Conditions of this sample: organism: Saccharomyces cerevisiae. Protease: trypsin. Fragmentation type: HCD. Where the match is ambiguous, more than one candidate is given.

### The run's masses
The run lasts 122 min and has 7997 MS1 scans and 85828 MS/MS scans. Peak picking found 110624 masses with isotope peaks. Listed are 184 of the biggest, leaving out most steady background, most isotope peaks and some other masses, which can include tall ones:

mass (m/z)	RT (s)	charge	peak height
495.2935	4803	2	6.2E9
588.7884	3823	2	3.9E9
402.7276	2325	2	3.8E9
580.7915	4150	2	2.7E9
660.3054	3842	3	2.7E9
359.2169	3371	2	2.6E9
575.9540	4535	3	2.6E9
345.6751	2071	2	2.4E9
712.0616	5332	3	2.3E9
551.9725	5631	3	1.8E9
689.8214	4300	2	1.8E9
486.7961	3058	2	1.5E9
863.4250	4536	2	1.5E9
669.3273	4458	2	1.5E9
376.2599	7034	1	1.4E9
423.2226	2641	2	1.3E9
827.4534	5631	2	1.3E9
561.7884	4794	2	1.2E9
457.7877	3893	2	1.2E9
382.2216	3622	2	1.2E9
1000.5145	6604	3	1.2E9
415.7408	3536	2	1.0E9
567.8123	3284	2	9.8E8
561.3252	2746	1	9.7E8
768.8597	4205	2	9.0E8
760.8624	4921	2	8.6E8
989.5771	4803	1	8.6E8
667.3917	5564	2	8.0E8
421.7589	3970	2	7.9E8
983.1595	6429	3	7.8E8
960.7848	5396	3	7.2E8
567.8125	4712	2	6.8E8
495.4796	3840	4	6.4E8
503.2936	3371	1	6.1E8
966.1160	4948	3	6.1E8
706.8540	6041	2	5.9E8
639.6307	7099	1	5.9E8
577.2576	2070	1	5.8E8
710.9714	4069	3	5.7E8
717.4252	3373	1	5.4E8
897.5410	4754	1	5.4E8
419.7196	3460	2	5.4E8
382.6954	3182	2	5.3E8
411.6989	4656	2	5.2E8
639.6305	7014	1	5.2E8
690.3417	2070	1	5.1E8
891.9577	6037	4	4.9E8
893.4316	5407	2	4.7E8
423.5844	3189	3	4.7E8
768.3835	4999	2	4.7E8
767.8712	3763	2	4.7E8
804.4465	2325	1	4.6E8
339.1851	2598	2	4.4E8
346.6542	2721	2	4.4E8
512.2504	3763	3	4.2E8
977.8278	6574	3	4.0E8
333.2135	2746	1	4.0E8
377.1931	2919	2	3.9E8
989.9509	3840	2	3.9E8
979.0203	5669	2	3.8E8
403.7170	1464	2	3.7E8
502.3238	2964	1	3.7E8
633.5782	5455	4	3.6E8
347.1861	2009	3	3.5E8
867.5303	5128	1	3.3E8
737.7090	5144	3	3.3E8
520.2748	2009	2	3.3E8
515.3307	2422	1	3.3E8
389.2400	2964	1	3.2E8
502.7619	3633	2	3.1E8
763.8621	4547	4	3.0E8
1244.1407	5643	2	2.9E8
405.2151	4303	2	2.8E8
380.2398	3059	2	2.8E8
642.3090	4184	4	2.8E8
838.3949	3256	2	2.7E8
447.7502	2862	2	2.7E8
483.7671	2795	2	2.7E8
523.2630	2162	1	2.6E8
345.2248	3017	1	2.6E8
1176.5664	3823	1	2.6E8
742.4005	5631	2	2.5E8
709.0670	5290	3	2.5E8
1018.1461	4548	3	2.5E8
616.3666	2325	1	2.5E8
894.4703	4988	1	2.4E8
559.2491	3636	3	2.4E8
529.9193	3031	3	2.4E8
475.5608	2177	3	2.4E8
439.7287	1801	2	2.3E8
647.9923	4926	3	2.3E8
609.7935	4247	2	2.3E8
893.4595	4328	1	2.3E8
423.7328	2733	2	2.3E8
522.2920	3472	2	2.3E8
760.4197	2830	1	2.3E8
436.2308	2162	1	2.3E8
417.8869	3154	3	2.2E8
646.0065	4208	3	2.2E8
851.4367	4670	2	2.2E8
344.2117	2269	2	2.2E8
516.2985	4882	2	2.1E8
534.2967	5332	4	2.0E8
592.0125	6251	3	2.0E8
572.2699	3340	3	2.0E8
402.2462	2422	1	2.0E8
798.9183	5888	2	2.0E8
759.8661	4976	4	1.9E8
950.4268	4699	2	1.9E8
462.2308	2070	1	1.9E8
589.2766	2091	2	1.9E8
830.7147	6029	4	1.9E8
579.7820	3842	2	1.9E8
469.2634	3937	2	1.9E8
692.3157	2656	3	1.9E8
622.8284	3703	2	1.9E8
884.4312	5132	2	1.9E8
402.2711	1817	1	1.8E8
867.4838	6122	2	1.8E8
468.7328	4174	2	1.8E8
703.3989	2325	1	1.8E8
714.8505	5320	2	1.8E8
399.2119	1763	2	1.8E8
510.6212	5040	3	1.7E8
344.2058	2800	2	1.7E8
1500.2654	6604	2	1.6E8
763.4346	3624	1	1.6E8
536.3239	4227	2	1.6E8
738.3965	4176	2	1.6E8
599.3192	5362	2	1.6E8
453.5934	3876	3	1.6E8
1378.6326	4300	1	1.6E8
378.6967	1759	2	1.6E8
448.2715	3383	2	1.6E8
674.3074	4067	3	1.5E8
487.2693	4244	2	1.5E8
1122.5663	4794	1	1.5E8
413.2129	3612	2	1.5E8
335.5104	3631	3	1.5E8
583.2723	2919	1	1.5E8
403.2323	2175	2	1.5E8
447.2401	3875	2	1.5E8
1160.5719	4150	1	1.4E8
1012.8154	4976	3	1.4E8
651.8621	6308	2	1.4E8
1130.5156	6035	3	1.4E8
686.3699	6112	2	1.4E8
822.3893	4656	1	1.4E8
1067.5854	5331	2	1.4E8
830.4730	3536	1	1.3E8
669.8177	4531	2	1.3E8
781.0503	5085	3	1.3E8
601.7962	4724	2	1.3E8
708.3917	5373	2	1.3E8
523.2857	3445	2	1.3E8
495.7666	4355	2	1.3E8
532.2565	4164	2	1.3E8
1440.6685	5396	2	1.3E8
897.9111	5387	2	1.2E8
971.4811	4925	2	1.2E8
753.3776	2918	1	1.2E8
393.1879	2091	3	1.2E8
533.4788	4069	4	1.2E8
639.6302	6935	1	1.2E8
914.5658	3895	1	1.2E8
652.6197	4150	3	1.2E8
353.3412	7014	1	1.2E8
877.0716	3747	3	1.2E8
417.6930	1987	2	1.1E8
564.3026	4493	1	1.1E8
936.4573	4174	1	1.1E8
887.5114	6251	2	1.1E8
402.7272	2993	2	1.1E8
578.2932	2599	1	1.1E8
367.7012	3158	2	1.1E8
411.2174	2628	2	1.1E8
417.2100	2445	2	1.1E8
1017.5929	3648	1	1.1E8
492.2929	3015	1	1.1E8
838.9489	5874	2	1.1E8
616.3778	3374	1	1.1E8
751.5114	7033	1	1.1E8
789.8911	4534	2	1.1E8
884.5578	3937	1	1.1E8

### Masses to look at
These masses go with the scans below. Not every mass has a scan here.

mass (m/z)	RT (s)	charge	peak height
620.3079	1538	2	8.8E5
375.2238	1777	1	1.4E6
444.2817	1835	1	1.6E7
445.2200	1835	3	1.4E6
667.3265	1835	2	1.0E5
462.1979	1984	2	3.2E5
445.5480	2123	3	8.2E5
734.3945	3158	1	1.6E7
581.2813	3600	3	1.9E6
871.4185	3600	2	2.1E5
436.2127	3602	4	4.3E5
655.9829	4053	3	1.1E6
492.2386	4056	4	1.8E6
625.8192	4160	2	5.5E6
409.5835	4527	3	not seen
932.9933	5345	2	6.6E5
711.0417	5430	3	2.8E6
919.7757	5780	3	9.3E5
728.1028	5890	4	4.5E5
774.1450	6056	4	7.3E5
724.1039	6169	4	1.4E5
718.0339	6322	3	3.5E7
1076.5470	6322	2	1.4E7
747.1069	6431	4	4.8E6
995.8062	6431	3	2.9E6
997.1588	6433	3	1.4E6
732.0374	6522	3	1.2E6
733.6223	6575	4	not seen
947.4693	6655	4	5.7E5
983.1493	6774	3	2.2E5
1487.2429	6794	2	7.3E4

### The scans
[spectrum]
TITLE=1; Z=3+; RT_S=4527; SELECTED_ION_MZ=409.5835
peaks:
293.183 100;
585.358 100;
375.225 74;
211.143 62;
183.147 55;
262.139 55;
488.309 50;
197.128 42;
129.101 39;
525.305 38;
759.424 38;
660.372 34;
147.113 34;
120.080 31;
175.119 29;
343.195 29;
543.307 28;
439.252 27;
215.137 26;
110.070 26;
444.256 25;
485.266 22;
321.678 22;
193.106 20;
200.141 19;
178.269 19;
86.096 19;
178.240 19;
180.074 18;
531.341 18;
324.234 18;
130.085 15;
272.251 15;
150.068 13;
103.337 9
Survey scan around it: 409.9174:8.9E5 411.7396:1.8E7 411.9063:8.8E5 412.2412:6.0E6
Peptide: VKDVTVPLLDK (confidence 0.99)
Ions assigned: 147.11 y1+; 262.14 y2+; 375.23 y3+; 488.31 y4+; 585.36 y5+; 293.18 y5++; 343.20 b3+; 543.31 b5+; 129.10 y1-H2O+; 130.09 y1-NH3+; 211.14 b2-NH3+; 525.31 b5-H2O+; 197.13 int VP; 439.25 int PLLD; 86.10 imm L/I

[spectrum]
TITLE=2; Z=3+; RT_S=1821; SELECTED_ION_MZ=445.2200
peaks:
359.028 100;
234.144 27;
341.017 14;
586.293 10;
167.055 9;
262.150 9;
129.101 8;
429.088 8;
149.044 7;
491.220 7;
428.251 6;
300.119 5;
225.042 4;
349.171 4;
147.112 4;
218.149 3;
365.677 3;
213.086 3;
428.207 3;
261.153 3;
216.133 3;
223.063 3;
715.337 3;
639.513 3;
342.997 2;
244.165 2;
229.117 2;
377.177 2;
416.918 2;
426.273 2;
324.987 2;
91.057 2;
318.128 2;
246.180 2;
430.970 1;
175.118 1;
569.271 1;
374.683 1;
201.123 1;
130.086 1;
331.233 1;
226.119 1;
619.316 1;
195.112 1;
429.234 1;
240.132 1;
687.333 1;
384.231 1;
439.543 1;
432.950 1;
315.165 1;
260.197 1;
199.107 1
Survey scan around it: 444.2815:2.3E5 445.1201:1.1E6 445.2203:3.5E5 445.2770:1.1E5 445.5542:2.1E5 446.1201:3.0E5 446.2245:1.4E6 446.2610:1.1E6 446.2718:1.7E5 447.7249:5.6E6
Peptide: RNLSDEKNDSR (confidence 0.99)
Ions assigned: 175.12 y1+; 262.15 y2+; 377.18 y3+; 491.22 y4+; 619.32 y5+; 374.68 y6++; 384.23 b3+; 586.29 b5+; 715.34 b6+; 365.68 y6-H2O++; 569.27 b5-NH3+; 439.54 parent-NH3+++

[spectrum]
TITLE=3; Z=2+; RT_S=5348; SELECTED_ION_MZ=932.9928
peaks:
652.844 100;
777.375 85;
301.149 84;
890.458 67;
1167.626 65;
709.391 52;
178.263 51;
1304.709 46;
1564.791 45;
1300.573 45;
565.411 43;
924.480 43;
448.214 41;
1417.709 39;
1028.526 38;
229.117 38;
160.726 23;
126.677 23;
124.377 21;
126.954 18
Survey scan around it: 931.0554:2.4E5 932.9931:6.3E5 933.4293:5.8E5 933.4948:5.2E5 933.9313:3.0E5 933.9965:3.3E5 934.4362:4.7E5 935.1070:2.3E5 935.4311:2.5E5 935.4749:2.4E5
Peptide: KPILISAAEEDHIFPAN (confidence 0.90)
Ions assigned: 301.15 y3+; 448.21 y4+; 1300.57 y12+; 565.41 b5+; 1167.63 b11+; 1304.71 b12+; 652.84 b12++; 709.39 b13++; 924.48 parent-NH3++

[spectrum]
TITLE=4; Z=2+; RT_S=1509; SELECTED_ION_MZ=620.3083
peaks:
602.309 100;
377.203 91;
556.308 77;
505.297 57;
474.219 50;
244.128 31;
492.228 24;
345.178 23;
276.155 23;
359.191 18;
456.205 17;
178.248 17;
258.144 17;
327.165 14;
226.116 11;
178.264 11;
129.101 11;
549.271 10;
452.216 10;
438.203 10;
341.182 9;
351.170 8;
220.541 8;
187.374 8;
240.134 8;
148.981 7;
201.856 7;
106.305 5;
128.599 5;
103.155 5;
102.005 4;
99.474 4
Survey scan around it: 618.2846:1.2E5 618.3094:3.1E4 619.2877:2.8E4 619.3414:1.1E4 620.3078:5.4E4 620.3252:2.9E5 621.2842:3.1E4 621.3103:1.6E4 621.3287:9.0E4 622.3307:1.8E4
Peptide: KN[Deamidated]TEKHYYR (confidence 0.35); anything else (confidence 0.65)
Ions assigned: 244.13 b2+; 345.18 b3+; 474.22 b4+; 602.31 b5+; 226.12 b2-H2O+; 327.17 b3-H2O+; 456.21 b4-H2O+; 341.18 int TEK-H2O; 359.19 int TEK

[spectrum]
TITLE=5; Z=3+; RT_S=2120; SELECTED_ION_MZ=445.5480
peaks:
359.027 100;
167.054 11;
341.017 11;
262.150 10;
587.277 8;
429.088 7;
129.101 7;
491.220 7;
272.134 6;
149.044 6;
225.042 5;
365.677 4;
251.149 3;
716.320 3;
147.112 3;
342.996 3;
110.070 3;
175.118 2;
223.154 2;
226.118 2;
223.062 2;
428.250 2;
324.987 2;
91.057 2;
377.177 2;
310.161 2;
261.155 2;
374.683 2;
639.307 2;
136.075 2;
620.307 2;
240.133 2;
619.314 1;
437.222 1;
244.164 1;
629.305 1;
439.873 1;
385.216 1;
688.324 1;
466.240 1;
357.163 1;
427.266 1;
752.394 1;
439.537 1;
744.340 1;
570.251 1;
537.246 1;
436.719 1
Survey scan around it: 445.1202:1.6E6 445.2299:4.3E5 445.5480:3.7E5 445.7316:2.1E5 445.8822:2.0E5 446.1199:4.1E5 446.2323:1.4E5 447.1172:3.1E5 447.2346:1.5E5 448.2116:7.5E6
Relative to scan 2, this peptide measures about 0.98 Da heavier. The peaks in common include scan 2's y1+, y2+, y3+, y4+, y5+ and y6++. Shifted by that mass: that scan's b3+ to 385.22, b5+ to 587.28, b6+ to 716.32.
Peptide: RN[Deamidated]LSDEKNDSR (confidence 0.90)
Ions assigned: 175.12 y1+; 262.15 y2+; 377.18 y3+; 491.22 y4+; 619.31 y5+; 310.16 y5++; 374.68 y6++; 272.13 b2+; 385.22 b3+; 587.28 b5+; 716.32 b6+; 537.25 b9++; 365.68 y6-H2O++; 570.25 b5-NH3+; 688.32 a6+; 439.87 parent-NH3+++

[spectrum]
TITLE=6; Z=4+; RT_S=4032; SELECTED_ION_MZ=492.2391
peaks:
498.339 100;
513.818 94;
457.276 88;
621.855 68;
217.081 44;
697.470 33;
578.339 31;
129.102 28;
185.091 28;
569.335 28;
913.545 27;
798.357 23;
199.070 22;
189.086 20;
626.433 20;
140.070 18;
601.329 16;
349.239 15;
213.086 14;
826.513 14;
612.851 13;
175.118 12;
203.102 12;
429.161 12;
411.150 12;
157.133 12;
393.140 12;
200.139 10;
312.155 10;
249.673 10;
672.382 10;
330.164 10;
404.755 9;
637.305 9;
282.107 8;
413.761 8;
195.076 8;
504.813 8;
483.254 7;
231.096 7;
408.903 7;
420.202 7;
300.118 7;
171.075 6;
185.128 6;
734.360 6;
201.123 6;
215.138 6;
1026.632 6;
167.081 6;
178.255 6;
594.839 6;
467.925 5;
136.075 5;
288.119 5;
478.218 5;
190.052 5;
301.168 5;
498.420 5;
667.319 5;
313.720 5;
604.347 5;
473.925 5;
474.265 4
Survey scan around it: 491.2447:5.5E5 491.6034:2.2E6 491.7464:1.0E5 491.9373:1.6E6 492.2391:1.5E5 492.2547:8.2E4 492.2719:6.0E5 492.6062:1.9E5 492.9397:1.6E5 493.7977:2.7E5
Peptide: [Acetyl]-M[Oxidation]DTSHEIHDKIPDTLR (confidence 0.90)
Ions assigned: 175.12 y1+; 601.33 y5+; 301.17 y5++; 604.35 y10++; 190.05 b1+; 429.16 b4-CH4SO+
Likely co-fragmented peptide: ETSELSEAKPLIR (3+, m/z 491.60): 231.10 b2+; 498.34 y4+; 626.43 y5+; 697.47 y6+; 826.51 y7+; 913.55 y8+; 1026.63 y9+

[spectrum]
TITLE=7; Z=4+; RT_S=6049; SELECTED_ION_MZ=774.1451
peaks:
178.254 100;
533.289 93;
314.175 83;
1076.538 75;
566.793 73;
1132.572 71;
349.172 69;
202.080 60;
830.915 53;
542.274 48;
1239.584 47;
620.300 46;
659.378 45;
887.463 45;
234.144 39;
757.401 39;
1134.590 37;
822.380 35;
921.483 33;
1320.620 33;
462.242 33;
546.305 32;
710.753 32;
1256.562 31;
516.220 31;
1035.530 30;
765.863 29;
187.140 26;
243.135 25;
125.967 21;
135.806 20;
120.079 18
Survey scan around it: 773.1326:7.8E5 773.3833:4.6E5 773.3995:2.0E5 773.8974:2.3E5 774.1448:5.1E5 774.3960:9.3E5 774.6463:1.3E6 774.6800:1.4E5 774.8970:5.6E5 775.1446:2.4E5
Peptide: SNMTSTNQHVRPPPILTSPNDFLNWVK (confidence 0.90)
Ions assigned: 546.31 y4+; 659.38 y5+; 921.48 y7+; 1035.53 y8+; 1132.57 y9+; 566.79 y9++; 202.08 b2+; 1256.56 b11+; 830.92 b15++; 887.46 b16++; 765.86 b14-NH3++; 120.08 imm F

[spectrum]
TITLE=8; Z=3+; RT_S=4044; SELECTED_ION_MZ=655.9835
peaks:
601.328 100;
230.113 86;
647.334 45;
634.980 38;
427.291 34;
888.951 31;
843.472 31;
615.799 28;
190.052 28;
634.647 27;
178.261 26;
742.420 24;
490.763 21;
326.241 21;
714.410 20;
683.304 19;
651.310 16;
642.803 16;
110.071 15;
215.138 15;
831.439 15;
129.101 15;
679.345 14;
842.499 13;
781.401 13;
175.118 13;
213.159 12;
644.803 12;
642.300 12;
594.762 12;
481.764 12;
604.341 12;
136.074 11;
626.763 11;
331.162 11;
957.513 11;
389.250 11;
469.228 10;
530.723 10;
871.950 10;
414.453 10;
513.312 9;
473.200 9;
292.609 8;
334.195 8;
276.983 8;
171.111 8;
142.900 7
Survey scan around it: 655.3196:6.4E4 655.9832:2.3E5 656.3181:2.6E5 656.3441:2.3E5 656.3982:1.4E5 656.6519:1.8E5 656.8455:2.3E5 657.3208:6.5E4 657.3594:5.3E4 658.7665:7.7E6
Same neutral mass as scan 6, in a different charge state and at about the same time. Shared peaks include that scan's b1+, y1+, y5+ and y10++.
Peptide: [Acetyl]-M[Oxidation]DTSHEIHDKIPDTLR (confidence 0.99)
Ions assigned: 175.12 y1+; 389.25 y3+; 601.33 y5+; 714.41 y6+; 842.50 y7+; 604.34 y10++; 888.95 y15++; 190.05 b1+; 626.76 b10++; 683.30 b11++; 634.65 parent-CH4SO+++; 110.07 imm H; 634.98 parent-CH4SO+++ M+1

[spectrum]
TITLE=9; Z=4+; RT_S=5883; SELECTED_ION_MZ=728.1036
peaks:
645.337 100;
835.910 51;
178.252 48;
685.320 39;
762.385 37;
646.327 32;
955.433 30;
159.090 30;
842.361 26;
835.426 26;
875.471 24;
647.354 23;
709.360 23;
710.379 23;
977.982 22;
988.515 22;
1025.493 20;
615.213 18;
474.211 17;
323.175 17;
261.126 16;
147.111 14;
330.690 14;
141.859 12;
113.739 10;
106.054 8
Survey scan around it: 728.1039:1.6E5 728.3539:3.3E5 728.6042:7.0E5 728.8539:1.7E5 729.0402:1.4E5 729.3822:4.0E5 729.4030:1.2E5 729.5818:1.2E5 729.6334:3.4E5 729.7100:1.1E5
Peptide: TM[Oxidation]NHNDLIWVHDYHLM[Oxidation]LVPEMLR (confidence 0.60); anything else (confidence 0.40)
Ions assigned: 645.34 y5+; 323.18 y5++; 709.36 y11++; 835.43 y13++; 977.98 y15++; 842.36 b7+; 955.43 b8+; 159.09 imm W

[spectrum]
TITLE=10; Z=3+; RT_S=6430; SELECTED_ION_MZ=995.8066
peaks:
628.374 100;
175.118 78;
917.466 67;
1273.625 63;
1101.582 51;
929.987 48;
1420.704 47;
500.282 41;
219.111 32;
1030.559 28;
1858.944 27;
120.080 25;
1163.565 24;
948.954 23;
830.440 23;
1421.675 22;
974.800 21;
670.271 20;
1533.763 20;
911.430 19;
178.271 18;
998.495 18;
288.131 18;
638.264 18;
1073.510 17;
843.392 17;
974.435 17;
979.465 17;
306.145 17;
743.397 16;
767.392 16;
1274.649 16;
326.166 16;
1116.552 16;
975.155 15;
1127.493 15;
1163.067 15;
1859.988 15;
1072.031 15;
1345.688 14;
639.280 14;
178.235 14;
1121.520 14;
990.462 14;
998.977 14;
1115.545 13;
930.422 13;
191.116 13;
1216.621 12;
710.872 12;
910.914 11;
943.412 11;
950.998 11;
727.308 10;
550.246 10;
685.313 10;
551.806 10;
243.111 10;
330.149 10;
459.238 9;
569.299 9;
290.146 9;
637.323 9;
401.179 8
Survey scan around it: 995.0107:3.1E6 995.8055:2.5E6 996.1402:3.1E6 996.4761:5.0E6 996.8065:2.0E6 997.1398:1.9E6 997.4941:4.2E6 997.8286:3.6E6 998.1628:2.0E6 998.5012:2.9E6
Peptide: FASAGYM[Oxidation]VFVPDILFGDAISSDKPIDR + a calcium ion in place of two protons (+37.947 Da) (site open) (confidence 0.90)
Ions assigned: 175.12 y1+; 290.15 y2+; 500.28 y4+; 628.37 y5+; 743.40 y6+; 830.44 y7+; 917.47 y8+; 459.24 y8++; 1030.56 y9+; 1101.58 y10+; 1216.62 y11+; 1273.63 y12+; 637.32 y12++; 1420.70 y13+; 1533.76 y14+; 767.39 y14++; 948.95 y17++; 998.50 y18++; 1072.03 y19++; 219.11 b2+; 306.15 b3+; 288.13 b3-H2O+; 191.12 a2+; 120.08 imm F

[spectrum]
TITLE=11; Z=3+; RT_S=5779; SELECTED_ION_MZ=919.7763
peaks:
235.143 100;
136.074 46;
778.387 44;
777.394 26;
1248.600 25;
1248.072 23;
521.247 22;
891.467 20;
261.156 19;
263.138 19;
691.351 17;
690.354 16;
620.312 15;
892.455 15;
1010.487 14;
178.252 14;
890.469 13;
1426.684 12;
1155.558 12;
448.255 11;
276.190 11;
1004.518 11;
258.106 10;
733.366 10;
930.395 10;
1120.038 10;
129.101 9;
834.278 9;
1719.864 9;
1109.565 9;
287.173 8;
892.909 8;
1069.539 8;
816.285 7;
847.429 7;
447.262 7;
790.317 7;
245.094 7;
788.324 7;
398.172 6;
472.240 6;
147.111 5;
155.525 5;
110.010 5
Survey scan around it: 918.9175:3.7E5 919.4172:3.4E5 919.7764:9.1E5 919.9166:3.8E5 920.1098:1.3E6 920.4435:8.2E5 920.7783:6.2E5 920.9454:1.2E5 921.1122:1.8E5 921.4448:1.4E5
Peptide: unassigned

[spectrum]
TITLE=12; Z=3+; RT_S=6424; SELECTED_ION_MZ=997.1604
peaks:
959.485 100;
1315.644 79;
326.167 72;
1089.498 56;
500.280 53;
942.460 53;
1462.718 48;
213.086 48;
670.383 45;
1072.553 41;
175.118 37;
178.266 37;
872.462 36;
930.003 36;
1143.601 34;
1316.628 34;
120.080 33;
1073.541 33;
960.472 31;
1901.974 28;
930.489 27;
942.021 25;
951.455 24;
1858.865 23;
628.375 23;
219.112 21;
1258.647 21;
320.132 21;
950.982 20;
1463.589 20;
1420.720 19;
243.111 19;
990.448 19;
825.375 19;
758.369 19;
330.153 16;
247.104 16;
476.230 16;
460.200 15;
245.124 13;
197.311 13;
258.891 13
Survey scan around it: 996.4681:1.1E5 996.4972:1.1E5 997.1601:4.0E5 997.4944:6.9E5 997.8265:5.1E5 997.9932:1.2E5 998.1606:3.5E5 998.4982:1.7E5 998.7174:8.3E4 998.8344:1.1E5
Compared with scan 10, the neutral mass is about 4.06 Da heavier. The peaks in common include that scan's b2+, y1+ and y4+. Shifted by that mass, divided by the ion's charge: that scan's y17++ to 950.98.
Peptide: FASAGYM[Oxidation]VFVPDILFGDAISSDK[Acetyl]PIDR (confidence 0.90)
Ions assigned: 175.12 y1+; 500.28 y4+; 670.38 y5+; 872.46 y7+; 959.49 y8+; 1072.55 y9+; 1143.60 y10+; 1258.65 y11+; 1315.64 y12+; 1462.72 y13+; 950.98 y17++; 219.11 b2+; 990.45 b9+; 1089.50 b10+; 942.46 y8-NH3+; 825.38 b8-H2O+; 213.09 int PD; 326.17 int PDI; 460.20 int SSDK[Acetyl]; 120.08 imm F

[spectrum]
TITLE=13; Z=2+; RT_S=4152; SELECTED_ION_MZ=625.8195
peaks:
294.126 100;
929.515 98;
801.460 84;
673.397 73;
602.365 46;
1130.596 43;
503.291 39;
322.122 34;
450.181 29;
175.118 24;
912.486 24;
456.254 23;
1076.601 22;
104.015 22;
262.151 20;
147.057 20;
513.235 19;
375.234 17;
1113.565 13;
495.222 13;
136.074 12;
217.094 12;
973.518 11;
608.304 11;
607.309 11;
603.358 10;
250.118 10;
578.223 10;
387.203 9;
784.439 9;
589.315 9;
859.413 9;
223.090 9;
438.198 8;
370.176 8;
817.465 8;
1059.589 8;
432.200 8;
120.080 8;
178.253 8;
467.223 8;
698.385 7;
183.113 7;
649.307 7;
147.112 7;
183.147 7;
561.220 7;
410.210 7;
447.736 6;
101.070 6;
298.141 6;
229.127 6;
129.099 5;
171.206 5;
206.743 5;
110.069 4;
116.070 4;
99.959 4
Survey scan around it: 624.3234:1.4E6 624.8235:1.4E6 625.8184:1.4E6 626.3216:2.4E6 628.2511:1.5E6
Peptide: C[+71.0371]FQQAVQLSR (confidence 0.90)
Ions assigned: 175.12 y1+; 262.15 y2+; 375.23 y3+; 503.29 y4+; 602.37 y5+; 673.40 y6+; 801.46 y7+; 929.52 y8+; 1076.60 y9+; 322.12 b2+; 450.18 b3+; 784.44 y7-NH3+; 912.49 y8-NH3+; 456.25 y8-H2O++; 561.22 b4-NH3+; 147.06 a1+; 294.13 a2+; 101.07 imm Q; 120.08 imm F

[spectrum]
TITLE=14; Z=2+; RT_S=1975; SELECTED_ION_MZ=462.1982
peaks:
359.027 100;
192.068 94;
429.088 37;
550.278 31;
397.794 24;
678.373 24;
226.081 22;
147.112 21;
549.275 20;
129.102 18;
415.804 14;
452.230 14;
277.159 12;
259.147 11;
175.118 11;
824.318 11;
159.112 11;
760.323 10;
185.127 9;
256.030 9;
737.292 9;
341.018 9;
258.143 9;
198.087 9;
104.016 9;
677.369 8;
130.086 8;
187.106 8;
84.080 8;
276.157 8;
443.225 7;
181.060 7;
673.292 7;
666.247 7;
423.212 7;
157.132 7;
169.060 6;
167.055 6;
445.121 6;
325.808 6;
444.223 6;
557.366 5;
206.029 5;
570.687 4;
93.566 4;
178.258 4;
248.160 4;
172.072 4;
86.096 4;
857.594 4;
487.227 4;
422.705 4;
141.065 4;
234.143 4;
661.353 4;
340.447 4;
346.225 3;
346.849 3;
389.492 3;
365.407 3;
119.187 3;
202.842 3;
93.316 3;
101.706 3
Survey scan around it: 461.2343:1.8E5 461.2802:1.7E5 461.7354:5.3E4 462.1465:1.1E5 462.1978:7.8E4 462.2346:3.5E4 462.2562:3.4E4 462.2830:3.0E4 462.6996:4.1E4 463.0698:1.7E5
Peptide: VSADDM[Oxidation]NR (confidence 0.90)
Ions assigned: 175.12 y1+; 666.25 y5+; 737.29 y6+; 824.32 y7+; 187.11 b2+; 258.14 b3+; 487.23 y4-CH4SO+; 673.29 y6-CH4SO+; 760.32 y7-CH4SO+; 159.11 a2+

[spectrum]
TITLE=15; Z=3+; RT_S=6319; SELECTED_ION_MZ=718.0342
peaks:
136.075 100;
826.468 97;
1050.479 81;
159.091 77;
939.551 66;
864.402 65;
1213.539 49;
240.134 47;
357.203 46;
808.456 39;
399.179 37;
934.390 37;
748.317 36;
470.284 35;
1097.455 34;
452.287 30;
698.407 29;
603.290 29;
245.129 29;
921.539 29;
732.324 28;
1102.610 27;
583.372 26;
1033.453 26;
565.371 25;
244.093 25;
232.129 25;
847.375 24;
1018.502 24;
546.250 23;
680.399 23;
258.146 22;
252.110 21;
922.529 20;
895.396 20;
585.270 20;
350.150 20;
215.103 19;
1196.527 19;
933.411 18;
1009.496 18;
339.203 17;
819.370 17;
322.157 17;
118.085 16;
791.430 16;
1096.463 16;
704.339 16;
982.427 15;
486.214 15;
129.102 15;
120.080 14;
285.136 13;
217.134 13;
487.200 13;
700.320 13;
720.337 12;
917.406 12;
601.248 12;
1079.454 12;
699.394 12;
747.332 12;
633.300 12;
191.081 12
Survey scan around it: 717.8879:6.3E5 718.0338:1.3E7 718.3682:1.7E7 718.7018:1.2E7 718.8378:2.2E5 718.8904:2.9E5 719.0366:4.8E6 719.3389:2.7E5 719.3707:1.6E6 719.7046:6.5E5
Peptide: EKVLLDQIYWFNHFSNV (confidence 0.99)
Ions assigned: 118.09 y1+; 232.13 y2+; 603.29 y5+; 864.40 y7+; 1050.48 y8+; 1213.54 y9+; 258.15 b2+; 583.37 b5+; 698.41 b6+; 826.47 b7+; 939.55 b8+; 470.28 b8++; 1102.61 b9+; 215.10 y2-NH3+; 585.27 y5-H2O+; 847.38 y7-NH3+; 1033.45 y8-NH3+; 1196.53 y9-NH3+; 240.13 b2-H2O+; 339.20 b3-H2O+; 452.29 b4-H2O+; 565.37 b5-H2O+; 680.40 b6-H2O+; 808.46 b7-H2O+; 921.54 b8-H2O+; 922.53 b8-NH3+; 1009.50 b16-NH3++; 244.09 int DQ; 252.11 int NH; 285.14 int HF; 322.16 int YW-CO; 350.15 int YW; 399.18 int FNH; 546.25 int FNHF; 120.08 imm F; 136.08 imm Y; 159.09 imm W

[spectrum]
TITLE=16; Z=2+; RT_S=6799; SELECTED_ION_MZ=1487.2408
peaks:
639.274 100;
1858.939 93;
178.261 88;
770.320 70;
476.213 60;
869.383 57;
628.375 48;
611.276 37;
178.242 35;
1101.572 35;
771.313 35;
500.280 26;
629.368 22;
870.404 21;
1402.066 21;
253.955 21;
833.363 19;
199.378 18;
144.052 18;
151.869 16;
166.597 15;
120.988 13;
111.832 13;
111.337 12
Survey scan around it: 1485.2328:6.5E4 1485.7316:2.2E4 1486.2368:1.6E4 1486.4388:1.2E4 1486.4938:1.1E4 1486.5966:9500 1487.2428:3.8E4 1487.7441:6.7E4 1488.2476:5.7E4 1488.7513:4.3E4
Peptide: [Acetyl]-FASAGYMVFVPDILFGDAISSDKPIDR (confidence 0.40); anything else (confidence 0.60)
Ions assigned: 500.28 y4+; 628.38 y5+; 1101.57 y10+; 1858.94 y17+; 476.21 b5+; 639.27 b6+; 770.32 b7+; 869.38 b8+; 611.28 a6+

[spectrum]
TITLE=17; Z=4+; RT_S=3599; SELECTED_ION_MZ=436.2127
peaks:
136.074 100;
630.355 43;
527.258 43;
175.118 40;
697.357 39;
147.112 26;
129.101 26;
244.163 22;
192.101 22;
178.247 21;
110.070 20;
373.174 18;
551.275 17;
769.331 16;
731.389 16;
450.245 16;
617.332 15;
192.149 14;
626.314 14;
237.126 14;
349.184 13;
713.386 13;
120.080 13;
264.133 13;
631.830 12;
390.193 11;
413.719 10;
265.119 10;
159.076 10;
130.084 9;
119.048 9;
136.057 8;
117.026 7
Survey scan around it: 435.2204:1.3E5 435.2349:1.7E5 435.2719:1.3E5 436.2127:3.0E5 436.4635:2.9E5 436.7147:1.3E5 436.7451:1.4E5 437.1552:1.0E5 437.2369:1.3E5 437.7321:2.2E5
Peptide: YTSQHEWIAVHQDK (confidence 0.99)
Ions assigned: 147.11 y1+; 390.19 y3+; 527.26 y4+; 264.13 y4++; 626.31 y5+; 697.36 y6+; 349.18 y6++; 631.83 y10++; 265.12 b2+; 129.10 y1-H2O+; 130.08 y1-NH3+; 373.17 y3-NH3+; 237.13 a2+; 110.07 imm H; 136.07 imm Y

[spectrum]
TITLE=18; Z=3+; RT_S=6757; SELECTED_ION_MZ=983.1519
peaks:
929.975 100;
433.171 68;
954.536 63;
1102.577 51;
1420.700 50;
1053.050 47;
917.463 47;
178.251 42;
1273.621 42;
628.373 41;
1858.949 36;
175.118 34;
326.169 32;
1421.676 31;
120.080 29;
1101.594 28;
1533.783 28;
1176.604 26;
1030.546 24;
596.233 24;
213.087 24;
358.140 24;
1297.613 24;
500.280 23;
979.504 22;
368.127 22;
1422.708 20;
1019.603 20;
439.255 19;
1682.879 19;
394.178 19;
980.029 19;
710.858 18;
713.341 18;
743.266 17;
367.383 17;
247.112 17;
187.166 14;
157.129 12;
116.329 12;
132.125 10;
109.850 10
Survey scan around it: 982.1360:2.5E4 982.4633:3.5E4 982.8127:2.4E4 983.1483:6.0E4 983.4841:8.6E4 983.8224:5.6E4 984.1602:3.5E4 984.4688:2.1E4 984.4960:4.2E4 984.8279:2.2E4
Relative to scan 10, the neutral mass is about 37.96 Da lighter. The peaks in common include scan 10's y4+, y5+, y8+, y9+, y10+, y12+, y13+ and y14+. Moved by the same mass, divided by the ion's charge: scan 10's y17++ to 929.98, y18++ to 979.50, y19++ to 1053.05.
Peptide: FASAGYM[Oxidation]VFVPDILFGDAISSDKPIDR (confidence 0.99)
Ions assigned: 175.12 y1+; 500.28 y4+; 628.37 y5+; 917.46 y8+; 1030.55 y9+; 1101.59 y10+; 1273.62 y12+; 1420.70 y13+; 710.86 y13++; 1533.78 y14+; 1858.95 y17+; 929.98 y17++; 979.50 y18++; 1053.05 y19++; 1102.58 y20++; 213.09 int PD; 247.11 int M[Oxidation]V; 326.17 int PDI; 368.13 int GYM[Oxidation]; 394.18 int M[Oxidation]VF; 439.26 int PDIL; 120.08 imm F

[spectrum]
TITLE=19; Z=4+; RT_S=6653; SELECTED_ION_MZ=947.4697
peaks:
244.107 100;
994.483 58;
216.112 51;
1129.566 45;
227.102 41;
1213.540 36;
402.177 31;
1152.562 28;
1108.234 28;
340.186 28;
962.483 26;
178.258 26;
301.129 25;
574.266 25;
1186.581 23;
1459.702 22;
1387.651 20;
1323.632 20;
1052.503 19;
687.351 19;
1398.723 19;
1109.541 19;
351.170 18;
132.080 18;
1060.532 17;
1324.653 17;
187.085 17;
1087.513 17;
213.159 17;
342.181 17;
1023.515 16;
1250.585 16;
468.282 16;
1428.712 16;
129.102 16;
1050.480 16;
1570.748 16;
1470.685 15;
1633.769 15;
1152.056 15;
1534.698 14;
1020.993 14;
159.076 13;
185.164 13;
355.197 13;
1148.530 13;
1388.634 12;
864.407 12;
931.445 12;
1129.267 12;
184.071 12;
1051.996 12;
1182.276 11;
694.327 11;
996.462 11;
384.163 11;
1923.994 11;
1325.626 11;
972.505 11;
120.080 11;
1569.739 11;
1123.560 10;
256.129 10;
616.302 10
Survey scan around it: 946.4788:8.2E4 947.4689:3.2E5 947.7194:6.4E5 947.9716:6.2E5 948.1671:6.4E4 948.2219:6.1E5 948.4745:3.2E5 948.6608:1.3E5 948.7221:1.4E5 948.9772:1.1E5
Peptide: GWGTPEIKPYQNLSLDPSAVVFHYAFELFEGM[Oxidation]K (confidence 0.90)
Ions assigned: 351.17 y3+; 1087.51 y9+; 1250.59 y10+; 694.33 y11++; 1534.70 y12+; 1633.77 y13+; 994.48 y17++; 1052.00 y18++; 1152.06 y20++; 244.11 b2+; 301.13 b3+; 402.18 b4+; 1129.57 b10+; 129.10 y1-H2O+; 1023.52 y9-CH4SO+; 1186.58 y10-CH4SO+; 1323.63 y11-CH4SO+; 962.48 y17-CH4SO++; 384.16 b4-H2O+; 216.11 a2+; 256.13 int GTP; 340.19 int PEI; 355.20 int PSAV; 468.28 int PEIK; 120.08 imm F; 1052.50 y18++ M+1; 1152.56 y20++ M+1

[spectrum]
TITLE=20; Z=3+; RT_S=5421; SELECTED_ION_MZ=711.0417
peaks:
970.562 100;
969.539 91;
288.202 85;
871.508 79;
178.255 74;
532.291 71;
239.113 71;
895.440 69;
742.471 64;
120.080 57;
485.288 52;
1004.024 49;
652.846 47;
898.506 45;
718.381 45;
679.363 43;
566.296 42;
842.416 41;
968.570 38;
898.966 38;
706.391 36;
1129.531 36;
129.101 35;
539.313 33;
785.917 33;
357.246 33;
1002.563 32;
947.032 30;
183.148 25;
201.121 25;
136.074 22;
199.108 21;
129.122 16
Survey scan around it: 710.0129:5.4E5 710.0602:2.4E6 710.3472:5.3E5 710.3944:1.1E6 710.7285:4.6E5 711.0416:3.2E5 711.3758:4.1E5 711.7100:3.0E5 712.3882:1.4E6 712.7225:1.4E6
Peptide: THVDILTDFSMEGTVKPLK (confidence 0.90)
Ions assigned: 357.25 y3+; 742.47 y7+; 871.51 y8+; 1002.56 y9+; 239.11 b2+; 566.30 b5+; 679.36 b6+; 895.44 b8+; 1129.53 b10+; 129.10 y1-H2O+; 120.08 imm F

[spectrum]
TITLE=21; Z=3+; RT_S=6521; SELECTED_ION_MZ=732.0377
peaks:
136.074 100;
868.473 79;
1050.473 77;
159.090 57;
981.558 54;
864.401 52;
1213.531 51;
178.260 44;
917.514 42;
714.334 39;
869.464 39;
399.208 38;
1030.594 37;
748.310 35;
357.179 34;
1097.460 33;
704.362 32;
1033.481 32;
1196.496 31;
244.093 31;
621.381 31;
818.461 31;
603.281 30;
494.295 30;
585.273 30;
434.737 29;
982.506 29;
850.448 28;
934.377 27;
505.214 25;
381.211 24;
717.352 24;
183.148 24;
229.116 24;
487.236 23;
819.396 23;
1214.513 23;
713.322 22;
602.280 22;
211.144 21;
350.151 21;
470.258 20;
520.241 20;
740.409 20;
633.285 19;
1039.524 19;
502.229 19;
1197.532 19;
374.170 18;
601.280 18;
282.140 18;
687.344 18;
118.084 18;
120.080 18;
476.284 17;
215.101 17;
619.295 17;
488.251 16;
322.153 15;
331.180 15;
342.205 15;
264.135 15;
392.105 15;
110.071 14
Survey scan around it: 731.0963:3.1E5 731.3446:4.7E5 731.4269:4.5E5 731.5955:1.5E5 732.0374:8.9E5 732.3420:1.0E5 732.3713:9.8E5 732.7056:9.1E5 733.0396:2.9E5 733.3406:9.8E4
Peptide: not identified

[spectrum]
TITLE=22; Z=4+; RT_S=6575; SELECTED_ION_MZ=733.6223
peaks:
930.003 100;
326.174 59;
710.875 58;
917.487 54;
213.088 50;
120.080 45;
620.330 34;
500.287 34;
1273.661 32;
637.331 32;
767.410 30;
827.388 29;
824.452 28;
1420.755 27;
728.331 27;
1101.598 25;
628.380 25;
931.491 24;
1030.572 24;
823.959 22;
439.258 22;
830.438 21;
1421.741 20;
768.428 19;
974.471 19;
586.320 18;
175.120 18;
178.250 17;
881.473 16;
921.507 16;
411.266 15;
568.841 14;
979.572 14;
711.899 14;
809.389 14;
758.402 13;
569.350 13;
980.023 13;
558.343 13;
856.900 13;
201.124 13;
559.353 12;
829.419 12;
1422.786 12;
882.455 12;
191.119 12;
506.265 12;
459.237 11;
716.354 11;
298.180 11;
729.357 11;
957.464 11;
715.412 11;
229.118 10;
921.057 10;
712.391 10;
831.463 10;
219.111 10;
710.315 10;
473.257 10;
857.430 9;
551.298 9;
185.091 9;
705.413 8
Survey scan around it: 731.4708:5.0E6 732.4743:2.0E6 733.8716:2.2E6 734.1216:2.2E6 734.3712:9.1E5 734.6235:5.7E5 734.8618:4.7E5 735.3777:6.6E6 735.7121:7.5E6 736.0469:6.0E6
Against scan 18, the neutral mass is about 15.97 Da lighter. The peaks in common include that scan's y1+, y4+, y5+, y10+ and y13++.
Peptide: FASAGYMVFVPDILFGDAISSDKPIDR (confidence 0.90)
Ions assigned: 175.12 y1+; 500.29 y4+; 628.38 y5+; 830.44 y7+; 917.49 y8+; 459.24 y8++; 1030.57 y9+; 1101.60 y10+; 551.30 y10++; 1273.66 y12+; 637.33 y12++; 710.88 y13++; 767.41 y14++; 823.96 y15++; 881.47 y16++; 930.00 y17++; 620.33 y17+++; 219.11 b2+; 827.39 b8+; 974.47 b9+; 758.40 y14-H2O++; 710.32 b7-H2O+; 191.12 a2+; 729.36 parent-NH3++++; 326.17 int PDI; 439.26 int PDIL; 120.08 imm F

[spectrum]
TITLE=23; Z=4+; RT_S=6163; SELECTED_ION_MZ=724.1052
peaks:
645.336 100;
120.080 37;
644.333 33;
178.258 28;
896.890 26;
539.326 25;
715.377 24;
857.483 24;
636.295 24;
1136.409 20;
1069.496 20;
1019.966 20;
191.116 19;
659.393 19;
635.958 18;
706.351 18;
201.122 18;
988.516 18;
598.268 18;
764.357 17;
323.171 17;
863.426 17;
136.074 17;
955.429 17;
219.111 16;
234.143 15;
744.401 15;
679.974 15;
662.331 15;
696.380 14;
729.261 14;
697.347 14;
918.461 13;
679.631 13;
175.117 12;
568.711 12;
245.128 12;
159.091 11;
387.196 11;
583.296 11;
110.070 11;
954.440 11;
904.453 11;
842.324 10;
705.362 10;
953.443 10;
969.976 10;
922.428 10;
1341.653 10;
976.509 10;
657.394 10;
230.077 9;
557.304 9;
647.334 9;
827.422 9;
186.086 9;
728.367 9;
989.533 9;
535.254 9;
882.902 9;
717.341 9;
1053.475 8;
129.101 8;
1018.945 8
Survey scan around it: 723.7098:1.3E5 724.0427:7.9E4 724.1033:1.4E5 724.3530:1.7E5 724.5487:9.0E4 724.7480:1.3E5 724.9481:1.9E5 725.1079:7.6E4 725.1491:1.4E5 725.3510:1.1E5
Peptide: TM[Oxidation]NHNDLIWVHDYHLMLVPEMLR (confidence 0.90)
Ions assigned: 175.12 y1+; 645.34 y5+; 323.17 y5++; 744.40 y6+; 857.48 y7+; 988.52 y8+; 827.42 y13++; 969.98 y15++; 729.26 b6+; 842.32 b7+; 955.43 b8+; 896.89 b14++; 598.27 b14+++; 953.44 b15++; 635.96 b15+++; 1018.95 b16++; 679.63 b16+++; 717.34 b17+++; 110.07 imm H; 136.07 imm Y; 159.09 imm W; 636.30 b15+++ M+1

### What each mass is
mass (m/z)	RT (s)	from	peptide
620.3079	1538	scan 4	KN[Deamidated]TEKHYYR (only a guess)
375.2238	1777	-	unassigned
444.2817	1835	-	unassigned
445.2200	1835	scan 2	RNLSDEKNDSR
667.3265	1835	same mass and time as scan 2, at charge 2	RNLSDEKNDSR
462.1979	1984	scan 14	VSADDM[Oxidation]NR
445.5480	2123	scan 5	RN[Deamidated]LSDEKNDSR
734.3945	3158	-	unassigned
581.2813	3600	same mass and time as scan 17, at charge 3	YTSQHEWIAVHQDK
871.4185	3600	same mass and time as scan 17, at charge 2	YTSQHEWIAVHQDK
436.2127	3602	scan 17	YTSQHEWIAVHQDK
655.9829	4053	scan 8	[Acetyl]-M[Oxidation]DTSHEIHDKIPDTLR
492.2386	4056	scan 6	[Acetyl]-M[Oxidation]DTSHEIHDKIPDTLR
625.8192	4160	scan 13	C[+71.0371]FQQAVQLSR
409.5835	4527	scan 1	VKDVTVPLLDK
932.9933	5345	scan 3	KPILISAAEEDHIFPAN
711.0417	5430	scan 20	THVDILTDFSMEGTVKPLK
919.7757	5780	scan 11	unassigned
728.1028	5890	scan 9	TM[Oxidation]NHNDLIWVHDYHLM[Oxidation]LVPEMLR (uncertain)
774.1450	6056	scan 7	SNMTSTNQHVRPPPILTSPNDFLNWVK
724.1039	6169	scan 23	TM[Oxidation]NHNDLIWVHDYHLMLVPEMLR
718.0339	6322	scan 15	EKVLLDQIYWFNHFSNV
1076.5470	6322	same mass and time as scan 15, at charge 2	EKVLLDQIYWFNHFSNV
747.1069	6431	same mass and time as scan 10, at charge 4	FASAGYM[Oxidation]VFVPDILFGDAISSDKPIDR with a calcium ion in place of two protons (+37.947 Da) (unlocalised)
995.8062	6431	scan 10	FASAGYM[Oxidation]VFVPDILFGDAISSDKPIDR with a calcium ion in place of two protons (+37.947 Da) (unlocalised)
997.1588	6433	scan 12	FASAGYM[Oxidation]VFVPDILFGDAISSDK[Acetyl]PIDR
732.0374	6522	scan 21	unassigned
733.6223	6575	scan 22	FASAGYMVFVPDILFGDAISSDKPIDR
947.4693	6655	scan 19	GWGTPEIKPYQNLSLDPSAVVFHYAFELFEGM[Oxidation]K
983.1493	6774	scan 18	FASAGYM[Oxidation]VFVPDILFGDAISSDKPIDR
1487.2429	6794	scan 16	[Acetyl]-FASAGYMVFVPDILFGDAISSDKPIDR (only a guess)